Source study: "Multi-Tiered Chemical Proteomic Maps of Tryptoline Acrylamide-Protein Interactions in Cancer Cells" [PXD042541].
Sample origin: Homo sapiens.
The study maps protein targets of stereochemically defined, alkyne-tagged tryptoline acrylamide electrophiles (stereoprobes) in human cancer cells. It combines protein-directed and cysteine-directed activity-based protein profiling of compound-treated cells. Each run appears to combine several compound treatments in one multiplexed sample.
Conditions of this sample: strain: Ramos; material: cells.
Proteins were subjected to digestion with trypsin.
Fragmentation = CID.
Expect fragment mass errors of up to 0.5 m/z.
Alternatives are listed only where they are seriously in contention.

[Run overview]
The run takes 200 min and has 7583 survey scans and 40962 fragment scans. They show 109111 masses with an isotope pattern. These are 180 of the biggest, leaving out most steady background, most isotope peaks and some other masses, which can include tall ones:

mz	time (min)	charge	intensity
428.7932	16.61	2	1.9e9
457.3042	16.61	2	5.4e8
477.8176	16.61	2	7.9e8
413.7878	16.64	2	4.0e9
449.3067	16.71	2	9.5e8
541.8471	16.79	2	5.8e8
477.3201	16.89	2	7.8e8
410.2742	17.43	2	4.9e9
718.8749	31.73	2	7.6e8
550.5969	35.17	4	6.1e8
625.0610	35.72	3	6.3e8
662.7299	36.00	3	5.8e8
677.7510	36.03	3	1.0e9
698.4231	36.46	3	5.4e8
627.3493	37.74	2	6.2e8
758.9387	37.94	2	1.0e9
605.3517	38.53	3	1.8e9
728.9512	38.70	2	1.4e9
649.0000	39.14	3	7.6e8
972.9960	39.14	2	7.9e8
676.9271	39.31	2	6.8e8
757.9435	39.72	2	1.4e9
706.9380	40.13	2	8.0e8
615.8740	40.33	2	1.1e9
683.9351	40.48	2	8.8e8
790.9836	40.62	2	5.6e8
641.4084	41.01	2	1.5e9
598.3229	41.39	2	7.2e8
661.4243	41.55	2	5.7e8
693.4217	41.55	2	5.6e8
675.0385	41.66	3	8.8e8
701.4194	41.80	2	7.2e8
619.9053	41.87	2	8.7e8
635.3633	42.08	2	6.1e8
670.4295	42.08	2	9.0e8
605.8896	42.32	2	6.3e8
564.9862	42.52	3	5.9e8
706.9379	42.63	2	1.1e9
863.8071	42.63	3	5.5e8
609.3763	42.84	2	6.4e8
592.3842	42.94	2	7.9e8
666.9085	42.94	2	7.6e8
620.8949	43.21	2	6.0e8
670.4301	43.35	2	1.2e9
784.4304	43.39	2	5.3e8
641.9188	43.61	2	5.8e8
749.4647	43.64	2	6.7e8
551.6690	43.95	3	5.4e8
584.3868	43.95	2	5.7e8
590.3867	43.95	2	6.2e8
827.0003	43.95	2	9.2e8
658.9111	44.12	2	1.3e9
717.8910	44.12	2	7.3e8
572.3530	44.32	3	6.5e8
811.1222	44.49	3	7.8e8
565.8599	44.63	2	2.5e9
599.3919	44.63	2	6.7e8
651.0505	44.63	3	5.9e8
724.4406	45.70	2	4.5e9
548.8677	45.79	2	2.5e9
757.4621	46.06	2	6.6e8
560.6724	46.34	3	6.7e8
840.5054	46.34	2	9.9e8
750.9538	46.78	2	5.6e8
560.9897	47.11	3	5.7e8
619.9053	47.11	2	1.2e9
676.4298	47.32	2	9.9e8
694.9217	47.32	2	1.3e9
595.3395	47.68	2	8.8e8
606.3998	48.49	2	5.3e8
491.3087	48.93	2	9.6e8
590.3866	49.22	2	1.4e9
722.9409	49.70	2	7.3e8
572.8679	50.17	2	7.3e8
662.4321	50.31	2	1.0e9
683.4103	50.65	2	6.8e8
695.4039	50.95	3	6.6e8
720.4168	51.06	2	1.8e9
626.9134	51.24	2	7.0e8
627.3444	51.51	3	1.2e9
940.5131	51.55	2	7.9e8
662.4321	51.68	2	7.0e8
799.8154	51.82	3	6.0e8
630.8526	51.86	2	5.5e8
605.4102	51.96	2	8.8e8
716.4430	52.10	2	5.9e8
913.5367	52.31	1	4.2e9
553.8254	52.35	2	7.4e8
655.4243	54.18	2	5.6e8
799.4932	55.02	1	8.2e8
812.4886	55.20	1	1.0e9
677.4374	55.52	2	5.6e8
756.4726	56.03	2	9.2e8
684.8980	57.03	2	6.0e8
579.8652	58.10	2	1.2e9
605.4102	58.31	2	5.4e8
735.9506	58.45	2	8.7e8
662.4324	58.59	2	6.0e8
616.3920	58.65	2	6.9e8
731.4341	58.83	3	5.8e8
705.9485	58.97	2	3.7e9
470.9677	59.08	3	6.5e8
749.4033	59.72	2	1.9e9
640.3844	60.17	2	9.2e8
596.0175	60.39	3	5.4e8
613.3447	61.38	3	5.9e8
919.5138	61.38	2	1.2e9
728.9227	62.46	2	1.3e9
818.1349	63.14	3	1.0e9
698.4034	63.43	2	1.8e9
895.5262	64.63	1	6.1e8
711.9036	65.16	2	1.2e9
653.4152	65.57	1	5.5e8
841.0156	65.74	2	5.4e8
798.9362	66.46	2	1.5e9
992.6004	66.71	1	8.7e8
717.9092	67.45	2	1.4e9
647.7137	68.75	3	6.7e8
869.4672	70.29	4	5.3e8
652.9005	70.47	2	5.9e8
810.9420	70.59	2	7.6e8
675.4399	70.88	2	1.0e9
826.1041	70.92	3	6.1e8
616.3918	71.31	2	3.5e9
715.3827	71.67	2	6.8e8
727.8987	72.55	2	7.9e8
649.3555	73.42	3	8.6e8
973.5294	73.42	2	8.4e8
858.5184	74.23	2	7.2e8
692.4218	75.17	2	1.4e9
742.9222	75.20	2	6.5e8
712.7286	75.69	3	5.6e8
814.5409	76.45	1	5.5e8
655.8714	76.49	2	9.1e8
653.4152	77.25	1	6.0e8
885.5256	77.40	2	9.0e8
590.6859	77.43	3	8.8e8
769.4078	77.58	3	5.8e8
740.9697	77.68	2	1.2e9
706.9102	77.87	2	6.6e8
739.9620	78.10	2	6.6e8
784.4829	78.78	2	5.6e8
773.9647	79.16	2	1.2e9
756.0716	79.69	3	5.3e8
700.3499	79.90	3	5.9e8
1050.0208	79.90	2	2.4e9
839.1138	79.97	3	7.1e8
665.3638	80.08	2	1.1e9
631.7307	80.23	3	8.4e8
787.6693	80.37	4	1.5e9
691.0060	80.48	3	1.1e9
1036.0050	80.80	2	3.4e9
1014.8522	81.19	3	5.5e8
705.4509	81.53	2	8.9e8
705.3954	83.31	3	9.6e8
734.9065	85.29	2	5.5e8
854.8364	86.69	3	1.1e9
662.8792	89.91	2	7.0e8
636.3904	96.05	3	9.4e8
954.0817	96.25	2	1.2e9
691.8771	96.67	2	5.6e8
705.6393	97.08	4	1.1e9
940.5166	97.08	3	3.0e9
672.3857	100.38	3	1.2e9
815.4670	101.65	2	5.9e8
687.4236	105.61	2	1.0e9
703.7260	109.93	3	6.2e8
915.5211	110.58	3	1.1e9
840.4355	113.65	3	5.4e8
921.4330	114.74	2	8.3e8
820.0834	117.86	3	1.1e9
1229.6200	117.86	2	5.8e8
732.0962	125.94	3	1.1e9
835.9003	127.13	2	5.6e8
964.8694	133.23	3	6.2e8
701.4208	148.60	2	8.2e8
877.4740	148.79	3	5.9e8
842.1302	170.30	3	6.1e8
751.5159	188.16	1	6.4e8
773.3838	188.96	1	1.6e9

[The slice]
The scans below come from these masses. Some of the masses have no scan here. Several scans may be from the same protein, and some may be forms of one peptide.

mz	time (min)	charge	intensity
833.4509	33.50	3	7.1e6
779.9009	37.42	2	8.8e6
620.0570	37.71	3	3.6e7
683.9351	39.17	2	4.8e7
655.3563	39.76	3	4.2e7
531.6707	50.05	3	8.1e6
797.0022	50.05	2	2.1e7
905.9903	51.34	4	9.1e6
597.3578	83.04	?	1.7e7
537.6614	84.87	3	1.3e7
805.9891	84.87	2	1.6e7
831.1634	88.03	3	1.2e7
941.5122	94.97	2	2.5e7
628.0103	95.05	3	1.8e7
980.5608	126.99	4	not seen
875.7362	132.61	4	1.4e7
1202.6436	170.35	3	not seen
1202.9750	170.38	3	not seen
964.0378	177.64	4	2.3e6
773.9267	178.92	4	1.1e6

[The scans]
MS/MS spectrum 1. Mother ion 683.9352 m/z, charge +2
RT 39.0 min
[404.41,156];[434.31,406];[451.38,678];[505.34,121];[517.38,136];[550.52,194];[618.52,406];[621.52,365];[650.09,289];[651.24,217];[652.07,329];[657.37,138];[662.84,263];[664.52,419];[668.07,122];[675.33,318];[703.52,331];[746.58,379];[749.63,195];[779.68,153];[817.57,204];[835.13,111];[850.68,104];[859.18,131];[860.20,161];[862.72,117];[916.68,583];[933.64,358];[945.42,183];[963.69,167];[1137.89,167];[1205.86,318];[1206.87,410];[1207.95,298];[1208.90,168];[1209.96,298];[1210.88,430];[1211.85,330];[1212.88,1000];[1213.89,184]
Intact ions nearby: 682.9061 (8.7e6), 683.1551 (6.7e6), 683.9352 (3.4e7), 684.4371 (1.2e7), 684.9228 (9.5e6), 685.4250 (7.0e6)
Call: [+304.2071]-EALQAVK[+304.2071] - favoured / [+304.2071]-EAIQAVK[+304.2071] - outside chance
Identified fragments, taking the likeliest candidate:
451.38,y1+
916.68,b6+
434.31,b1+
618.52,b3+
746.58,b4+
621.52,y3+
933.64,y6+
675.33,precursor-H2O++
817.57,b5+
749.63,y4+
550.52,y2+
505.34,b2+
862.72,y5+

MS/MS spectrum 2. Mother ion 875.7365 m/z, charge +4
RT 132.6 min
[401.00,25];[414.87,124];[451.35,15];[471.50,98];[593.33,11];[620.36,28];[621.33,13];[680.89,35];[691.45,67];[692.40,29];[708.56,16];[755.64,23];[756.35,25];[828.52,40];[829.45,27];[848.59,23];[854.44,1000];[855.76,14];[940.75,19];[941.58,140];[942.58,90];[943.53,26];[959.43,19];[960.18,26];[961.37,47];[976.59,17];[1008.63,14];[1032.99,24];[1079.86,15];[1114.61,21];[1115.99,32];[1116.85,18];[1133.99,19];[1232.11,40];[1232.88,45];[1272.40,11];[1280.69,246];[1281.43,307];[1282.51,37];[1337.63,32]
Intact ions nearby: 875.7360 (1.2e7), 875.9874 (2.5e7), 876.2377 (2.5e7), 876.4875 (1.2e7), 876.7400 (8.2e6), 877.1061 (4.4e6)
Call: [+304.2071]-GEEAHLPPVSDLTVEFDK[+304.2071]LNLQNIGR - probable
Identified fragments:
1280.69,y20++
941.58,b6+
414.87,b5++
471.50,b6++
942.58,b6+ 13C
691.45,b4+
828.52,b5+
1232.11,y19++
692.40,b4+ 13C
620.36,b3+
829.45,b5+ 13C
756.35,y17+++
1032.99,y15++
621.33,b3+ 13C

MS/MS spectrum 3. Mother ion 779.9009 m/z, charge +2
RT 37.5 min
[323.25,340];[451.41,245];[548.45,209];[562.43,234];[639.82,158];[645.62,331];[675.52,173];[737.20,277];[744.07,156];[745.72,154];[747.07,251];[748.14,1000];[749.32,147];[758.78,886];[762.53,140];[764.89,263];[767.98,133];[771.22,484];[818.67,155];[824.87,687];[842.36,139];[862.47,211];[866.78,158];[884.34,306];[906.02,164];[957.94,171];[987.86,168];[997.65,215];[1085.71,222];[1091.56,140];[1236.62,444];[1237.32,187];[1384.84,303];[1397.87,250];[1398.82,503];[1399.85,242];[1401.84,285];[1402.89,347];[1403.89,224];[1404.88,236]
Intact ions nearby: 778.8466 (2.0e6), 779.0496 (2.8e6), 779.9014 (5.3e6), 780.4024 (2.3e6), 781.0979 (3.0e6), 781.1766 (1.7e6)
Call: [+304.2071]-SAVLC[+57.0215]YSPSDR - secure
Identified fragments:
771.22,precursor-H2O++
884.34,y7+
1384.84,b10+
562.43,b3+
1085.71,b7+
997.65,y8+
675.52,b4+

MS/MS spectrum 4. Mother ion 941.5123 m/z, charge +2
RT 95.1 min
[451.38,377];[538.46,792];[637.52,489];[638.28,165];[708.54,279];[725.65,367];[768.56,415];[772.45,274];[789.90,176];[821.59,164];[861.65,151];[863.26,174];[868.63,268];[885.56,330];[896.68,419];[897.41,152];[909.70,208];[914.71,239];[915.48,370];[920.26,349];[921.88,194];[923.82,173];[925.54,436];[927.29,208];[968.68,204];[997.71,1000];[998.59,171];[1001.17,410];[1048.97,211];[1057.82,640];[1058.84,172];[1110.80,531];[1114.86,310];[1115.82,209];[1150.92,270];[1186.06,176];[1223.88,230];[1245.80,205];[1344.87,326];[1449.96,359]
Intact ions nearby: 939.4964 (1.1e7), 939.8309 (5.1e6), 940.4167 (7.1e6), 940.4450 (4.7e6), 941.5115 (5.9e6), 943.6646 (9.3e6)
Call: FGGGNPELLTQMVSK[+304.2071] - secure
Identified fragments:
997.71,y6+
538.46,y2+
1110.80,y7+
637.52,y3+
896.68,y5+
768.56,y4+
451.38,y1+
725.65,y10++
1449.96,y10+
885.56,b9+
1344.87,b13+
772.45,b8+
1223.88,y8+
1245.80,b12+
968.68,b10-H2O+
998.59,y6+ 13C

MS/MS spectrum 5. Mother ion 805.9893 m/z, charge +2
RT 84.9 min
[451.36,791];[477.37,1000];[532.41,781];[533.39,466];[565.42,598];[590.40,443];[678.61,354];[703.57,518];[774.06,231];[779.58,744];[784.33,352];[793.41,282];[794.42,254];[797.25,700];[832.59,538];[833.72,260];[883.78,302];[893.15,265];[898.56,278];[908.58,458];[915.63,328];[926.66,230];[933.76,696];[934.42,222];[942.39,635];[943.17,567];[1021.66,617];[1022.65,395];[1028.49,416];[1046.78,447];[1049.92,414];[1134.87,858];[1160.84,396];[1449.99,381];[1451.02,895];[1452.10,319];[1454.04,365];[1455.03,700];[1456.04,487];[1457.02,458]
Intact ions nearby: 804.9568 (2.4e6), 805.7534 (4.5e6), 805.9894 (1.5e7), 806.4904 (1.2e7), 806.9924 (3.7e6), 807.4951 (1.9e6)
Call: [+304.2071]-GDILETLNK[+304.2071] - secure
Identified fragments:
477.37,b2+
1134.87,y7+
451.36,y1+
779.58,y4+
797.25,precursor-H2O++
933.76,b6+
1021.66,y6+
565.42,y2+
832.59,b5+
703.57,b4+
908.58,y5+
1046.78,b7+
590.40,b3+
1160.84,b8+
1022.65,y6+ 13C
678.61,y3+
915.63,b6-H2O+
833.72,b5+ 13C

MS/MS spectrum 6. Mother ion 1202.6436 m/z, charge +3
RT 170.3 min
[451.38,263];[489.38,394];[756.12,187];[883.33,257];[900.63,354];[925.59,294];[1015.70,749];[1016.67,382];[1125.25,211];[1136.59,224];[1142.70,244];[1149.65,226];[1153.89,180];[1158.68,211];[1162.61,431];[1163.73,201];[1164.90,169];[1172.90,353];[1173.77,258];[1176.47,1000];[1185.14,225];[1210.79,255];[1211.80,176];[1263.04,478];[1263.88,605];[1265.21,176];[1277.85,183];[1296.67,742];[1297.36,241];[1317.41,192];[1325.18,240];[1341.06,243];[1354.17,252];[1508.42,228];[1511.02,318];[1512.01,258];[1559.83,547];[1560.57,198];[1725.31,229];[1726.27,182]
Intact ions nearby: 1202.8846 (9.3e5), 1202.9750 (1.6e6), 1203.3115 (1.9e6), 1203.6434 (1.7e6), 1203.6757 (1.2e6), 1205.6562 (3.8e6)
Call: [+304.2071]-ALPQSVDPLDIETVEAINWGLDSYSHK[+304.2071] - probable
Identified fragments:
1015.70,b7+
1296.67,y20++
489.38,b2+
1016.67,b7+ 13C
900.63,b6+
1511.02,y24++
925.59,y5+
451.38,y1+
883.33,b14-H2O++
1210.79,y8+
1354.17,y21++
1136.59,y7-NH3+
756.12,y10++ or y17+++
1153.89,y7+
1211.80,y8+ 13C

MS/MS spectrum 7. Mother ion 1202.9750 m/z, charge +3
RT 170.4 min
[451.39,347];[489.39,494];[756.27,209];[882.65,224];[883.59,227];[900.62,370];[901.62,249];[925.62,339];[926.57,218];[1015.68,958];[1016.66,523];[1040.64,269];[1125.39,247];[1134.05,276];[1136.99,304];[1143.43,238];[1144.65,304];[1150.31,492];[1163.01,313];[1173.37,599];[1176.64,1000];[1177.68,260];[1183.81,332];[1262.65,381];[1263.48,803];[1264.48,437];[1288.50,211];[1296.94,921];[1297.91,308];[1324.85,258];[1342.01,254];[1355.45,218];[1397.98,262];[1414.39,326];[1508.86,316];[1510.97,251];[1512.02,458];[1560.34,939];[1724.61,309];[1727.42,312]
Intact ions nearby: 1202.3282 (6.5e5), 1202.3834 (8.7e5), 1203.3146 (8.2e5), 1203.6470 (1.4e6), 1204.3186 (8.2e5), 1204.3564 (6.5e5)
Call: [+304.2071]-ALPQSVDPLDIETVEAIN[+0.9840]WGLDSYSHK[+304.2071] - uncertain
Identified fragments:
1015.68,b7+
1296.94,y20++
1016.66,b7+ 13C
489.39,b2+
900.62,b6+
451.39,y1+
925.62,y5+
1134.05,y17++
1040.64,y6+
1342.01,b22++
901.62,b6+ 13C
1125.39,y17-H2O++
882.65,b6-H2O+
926.57,y5+ 13C

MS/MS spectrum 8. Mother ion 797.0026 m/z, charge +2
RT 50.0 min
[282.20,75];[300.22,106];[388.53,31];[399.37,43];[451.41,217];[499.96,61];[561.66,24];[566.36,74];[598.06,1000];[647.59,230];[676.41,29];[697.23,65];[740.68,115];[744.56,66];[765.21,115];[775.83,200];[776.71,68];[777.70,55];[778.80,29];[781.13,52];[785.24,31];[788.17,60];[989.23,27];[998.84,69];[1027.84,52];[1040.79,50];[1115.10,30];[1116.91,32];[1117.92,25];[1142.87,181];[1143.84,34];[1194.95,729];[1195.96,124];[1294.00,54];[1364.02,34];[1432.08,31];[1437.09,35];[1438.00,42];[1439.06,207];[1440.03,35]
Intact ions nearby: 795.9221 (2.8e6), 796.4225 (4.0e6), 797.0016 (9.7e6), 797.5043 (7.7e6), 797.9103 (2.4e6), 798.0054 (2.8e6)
Call: [+42.0106]-ASVVPVK[+304.2071]DK[+304.2071] - secure
Identified fragments:
598.06,y5++
1194.95,y5+
647.59,y6++
451.41,y1+
1142.87,b8+
1195.96,y5+ 13C
740.68,y8++
300.22,b3+
282.20,b3-H2O+
566.36,y2+
998.84,y3+
697.23,y7++
788.17,precursor-H2O++
1294.00,y6+
1027.84,b7+
399.37,b4+
1143.84,b8+ 13C

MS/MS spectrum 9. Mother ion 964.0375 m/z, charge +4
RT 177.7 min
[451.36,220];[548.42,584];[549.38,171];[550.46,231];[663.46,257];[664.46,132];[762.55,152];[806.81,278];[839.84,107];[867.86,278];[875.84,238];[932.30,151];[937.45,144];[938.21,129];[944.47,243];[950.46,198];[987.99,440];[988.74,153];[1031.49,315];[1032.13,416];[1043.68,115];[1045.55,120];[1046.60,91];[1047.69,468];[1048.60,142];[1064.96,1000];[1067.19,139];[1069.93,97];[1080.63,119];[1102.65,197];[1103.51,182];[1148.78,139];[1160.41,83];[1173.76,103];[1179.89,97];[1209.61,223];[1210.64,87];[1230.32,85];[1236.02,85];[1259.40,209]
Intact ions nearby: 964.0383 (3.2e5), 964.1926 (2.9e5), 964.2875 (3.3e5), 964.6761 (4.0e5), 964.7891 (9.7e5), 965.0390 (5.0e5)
Call: [+304.2071]-EAQK[+304.2071]ELEALIQNLDNVVEDSMLVDPK[+304.2071] - probable
Identified fragments:
548.42,y2+
1047.69,b4-H2O+
867.86,b10++
663.46,y3+
1209.61,y19++ or b16++
451.36,y1+
1102.65,b14++
549.38,y2+ 13C
762.55,y4+
1048.60,b4-H2O+ 13C
664.46,y3+ 13C
1173.76,y18++

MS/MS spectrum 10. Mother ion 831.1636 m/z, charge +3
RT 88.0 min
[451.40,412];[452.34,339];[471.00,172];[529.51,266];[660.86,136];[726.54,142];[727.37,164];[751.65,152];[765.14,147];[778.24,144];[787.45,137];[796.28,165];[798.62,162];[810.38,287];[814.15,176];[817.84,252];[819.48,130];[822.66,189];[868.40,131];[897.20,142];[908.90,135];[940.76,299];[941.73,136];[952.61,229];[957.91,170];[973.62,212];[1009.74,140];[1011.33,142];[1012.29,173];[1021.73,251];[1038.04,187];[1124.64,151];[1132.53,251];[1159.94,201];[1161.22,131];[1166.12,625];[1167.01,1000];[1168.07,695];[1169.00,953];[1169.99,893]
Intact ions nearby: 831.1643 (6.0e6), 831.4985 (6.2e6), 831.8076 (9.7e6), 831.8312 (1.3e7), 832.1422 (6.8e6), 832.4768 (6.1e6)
Call: [+304.2071]-LEEYLTQQEIGK[+304.2071]K[+304.2071] - probable
Identified fragments:
451.40,y1+
940.76,y3+
952.61,b5+
1038.04,y12++
1012.29,b12-H2O++
471.00,y3++
941.73,y3+ 13C
908.90,y10++

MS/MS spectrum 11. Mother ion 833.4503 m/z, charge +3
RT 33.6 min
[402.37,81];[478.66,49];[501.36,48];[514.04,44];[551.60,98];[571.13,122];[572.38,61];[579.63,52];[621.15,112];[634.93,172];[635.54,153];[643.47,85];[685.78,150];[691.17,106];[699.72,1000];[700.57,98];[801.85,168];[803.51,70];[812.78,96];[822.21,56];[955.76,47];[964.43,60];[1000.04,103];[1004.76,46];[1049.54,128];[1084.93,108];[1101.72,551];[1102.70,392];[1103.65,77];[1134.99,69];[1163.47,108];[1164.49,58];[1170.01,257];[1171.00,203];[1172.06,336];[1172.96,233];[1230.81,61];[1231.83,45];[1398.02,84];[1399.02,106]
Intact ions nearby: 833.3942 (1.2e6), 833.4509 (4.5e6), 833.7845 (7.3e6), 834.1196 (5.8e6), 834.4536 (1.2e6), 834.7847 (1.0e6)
Call: [+304.2071]-RPLQGVANQEPSNC[+57.0215]AAVAVGR - secure
Identified fragments:
699.72,b10++
1101.72,y11+
1102.70,y11+ 13C
634.93,b9++
1049.54,b17++
571.13,b8++
1084.93,b18++
551.60,y11++
643.47,y7+
1398.02,b10+
402.37,y4+
803.51,y8+
572.38,y6+
1230.81,y12+
964.43,b15++
822.21,y16++
478.66,b6++
501.36,y5+
955.76,b6+
1004.76,y10+
1231.83,y12+ 13C
514.04,b7++

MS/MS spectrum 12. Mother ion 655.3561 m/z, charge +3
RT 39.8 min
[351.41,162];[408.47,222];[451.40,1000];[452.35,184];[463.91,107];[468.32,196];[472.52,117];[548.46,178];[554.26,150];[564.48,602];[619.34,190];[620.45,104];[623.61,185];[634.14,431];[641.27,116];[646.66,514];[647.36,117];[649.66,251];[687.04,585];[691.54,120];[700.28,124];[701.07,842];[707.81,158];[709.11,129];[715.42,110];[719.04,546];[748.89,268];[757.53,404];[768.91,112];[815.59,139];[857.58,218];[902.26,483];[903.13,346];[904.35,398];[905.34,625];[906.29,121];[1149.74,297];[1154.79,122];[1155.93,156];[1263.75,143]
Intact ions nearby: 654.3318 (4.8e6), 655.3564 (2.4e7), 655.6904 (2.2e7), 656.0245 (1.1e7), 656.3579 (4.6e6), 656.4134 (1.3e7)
Call: [+304.2071]-YPYEYEGGHIK[+304.2071] - secure
Identified fragments:
451.40,y1+
701.07,b9++
564.48,y2+
757.53,b10++
1149.74,b6+
649.66,precursor-H2O+++
408.47,y5++
857.58,b4+
468.32,b1+
623.61,b8-H2O++
452.35,y1+ 13C
351.41,y3++
554.26,y7++
1263.75,b8+
815.59,y5+
691.54,y9-H2O++
463.91,y6-H2O++

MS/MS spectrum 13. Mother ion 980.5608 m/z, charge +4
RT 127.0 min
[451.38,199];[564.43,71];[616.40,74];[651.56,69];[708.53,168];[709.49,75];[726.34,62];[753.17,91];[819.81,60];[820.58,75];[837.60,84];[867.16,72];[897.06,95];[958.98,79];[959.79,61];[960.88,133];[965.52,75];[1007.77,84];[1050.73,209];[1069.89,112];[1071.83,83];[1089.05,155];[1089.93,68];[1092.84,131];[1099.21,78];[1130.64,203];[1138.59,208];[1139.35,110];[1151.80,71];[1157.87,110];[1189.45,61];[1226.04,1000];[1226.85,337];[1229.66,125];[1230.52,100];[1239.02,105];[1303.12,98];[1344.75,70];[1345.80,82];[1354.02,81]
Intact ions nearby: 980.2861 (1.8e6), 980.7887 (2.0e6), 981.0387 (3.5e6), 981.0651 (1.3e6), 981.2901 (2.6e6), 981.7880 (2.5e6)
Call: unassigned

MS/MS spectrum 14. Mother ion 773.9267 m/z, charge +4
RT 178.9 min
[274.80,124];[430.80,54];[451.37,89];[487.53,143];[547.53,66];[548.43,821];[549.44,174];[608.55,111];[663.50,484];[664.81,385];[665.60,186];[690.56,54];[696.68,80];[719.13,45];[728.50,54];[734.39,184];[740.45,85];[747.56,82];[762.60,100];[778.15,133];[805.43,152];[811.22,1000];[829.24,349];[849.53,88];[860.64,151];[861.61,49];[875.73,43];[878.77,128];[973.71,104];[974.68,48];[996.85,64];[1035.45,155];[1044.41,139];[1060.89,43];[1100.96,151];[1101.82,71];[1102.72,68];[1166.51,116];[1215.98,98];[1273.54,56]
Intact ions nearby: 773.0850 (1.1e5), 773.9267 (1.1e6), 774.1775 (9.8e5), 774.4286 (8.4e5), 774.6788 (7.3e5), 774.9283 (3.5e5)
Compared with scan 9, the neutral mass is about 760.44 Da lighter. Recurring here: that scan's y1+, y2+, y3+ and y4+. Shifted by that mass, divided by the ion's charge: scan 9's b10++ to 487.53 (b6++ here).
Call: [+304.2071]-ELEALIQNLDNVVEDSMLVDPK[+304.2071] - secure
Identified fragments:
548.43,y2+
663.50,y3+
829.24,b12++
549.44,y2+ 13C
860.64,b5+
1100.96,b17-H2O++
487.53,b6++
1044.41,b16++
878.77,b13++
1166.51,b18++
608.55,b8++
973.71,b6+
762.60,y4+
1215.98,b19++
451.37,y1+
747.56,b4+
996.85,y15++
861.61,b5+ 13C
974.68,b6+ 13C
719.13,y10++
875.73,y5+
1060.89,y16++

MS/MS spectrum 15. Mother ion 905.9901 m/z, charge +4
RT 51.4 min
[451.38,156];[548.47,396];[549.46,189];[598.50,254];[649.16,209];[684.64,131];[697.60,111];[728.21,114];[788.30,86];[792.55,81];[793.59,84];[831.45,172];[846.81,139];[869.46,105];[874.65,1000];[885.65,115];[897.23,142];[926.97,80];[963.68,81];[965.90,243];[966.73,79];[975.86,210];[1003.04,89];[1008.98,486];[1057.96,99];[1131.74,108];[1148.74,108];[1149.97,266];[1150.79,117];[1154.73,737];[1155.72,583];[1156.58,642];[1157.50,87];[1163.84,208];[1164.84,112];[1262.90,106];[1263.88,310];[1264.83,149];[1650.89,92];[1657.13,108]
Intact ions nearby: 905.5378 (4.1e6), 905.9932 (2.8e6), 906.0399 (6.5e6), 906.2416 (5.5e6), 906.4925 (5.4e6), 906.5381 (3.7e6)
Call: [+304.2071]-K[+304.2071]SEAGSGAASSSGEDK[+304.2071]ENDGFVFK[+304.2071] - probable
Identified fragments:
1008.98,b22+++
598.50,y2+
965.90,b15++
975.86,b21+++
649.16,b8++
831.45,b17+++
451.38,y1+
846.81,y9++
684.64,b9++
728.21,b10++
697.60,y3+
869.46,b18+++
1057.96,b23+++
788.30,b16+++

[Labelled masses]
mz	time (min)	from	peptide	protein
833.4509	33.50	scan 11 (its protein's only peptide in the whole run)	[+304.2071]-RPLQGVANQEPSNC[+57.0215]AAVAVGR	APEX2 (rests on one peptide)
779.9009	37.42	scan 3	[+304.2071]-SAVLC[+57.0215]YSPSDR	ANKLE2
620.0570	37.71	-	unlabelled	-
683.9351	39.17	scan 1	[+304.2071]-EALQAVK[+304.2071] (I or L uncertain)	ANKLE2 (or a close relative)
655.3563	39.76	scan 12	[+304.2071]-YPYEYEGGHIK[+304.2071]	CDC25B (or a close relative)
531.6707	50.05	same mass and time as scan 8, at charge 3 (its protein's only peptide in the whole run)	[+42.0106]-ASVVPVK[+304.2071]DK[+304.2071]	ATP5MF (rests on one peptide)
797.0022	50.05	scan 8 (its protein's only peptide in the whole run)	[+42.0106]-ASVVPVK[+304.2071]DK[+304.2071]	ATP5MF (rests on one peptide)
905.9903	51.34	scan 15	[+304.2071]-K[+304.2071]SEAGSGAASSSGEDK[+304.2071]ENDGFVFK[+304.2071]	CDC25B
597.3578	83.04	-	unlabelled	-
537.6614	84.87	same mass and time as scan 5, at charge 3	[+304.2071]-GDILETLNK[+304.2071]	MIDEAS
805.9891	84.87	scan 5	[+304.2071]-GDILETLNK[+304.2071]	MIDEAS
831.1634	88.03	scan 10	[+304.2071]-LEEYLTQQEIGK[+304.2071]K[+304.2071]	ANKLE2
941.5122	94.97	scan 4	FGGGNPELLTQMVSK[+304.2071]	HADHA
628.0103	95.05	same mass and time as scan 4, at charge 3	FGGGNPELLTQMVSK[+304.2071]	HADHA
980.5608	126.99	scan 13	unlabelled	-
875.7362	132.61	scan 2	[+304.2071]-GEEAHLPPVSDLTVEFDK[+304.2071]LNLQNIGR	ANKLE2
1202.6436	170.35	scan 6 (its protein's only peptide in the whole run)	[+304.2071]-ALPQSVDPLDIETVEAINWGLDSYSHK[+304.2071]	FHIP2A (rests on one peptide)
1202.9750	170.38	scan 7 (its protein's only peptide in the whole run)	[+304.2071]-ALPQSVDPLDIETVEAIN[+0.9840]WGLDSYSHK[+304.2071] (only a guess)	FHIP2A, if the peptide is right (rests on one peptide)
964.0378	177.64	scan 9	[+304.2071]-EAQK[+304.2071]ELEALIQNLDNVVEDSMLVDPK[+304.2071]	HDLBP
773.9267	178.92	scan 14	[+304.2071]-ELEALIQNLDNVVEDSMLVDPK[+304.2071]	HDLBP

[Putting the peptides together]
- Scans 1, 2, 3 and 10: 4 peptides of Ankyrin repeat and LEM domain-containing protein 2 (ANKLE2, Q86XL3). These scans cover residues 224-230, 599-611, 721-746 and 860-870 of its 938 residues. 1 of the peptides could also come from a close relative.
- Scans 9 and 14: 2 peptides of Vigilin (HDLBP, Q00341). These scans cover residues 785-810 of its 1268 residues.
- Scans 12 and 15: 2 peptides of M-phase inducer phosphatase 2 (CDC25B, P30305). These scans cover residues 177-200 and 442-452 of its 580 residues. 1 of the peptides could also come from a close relative.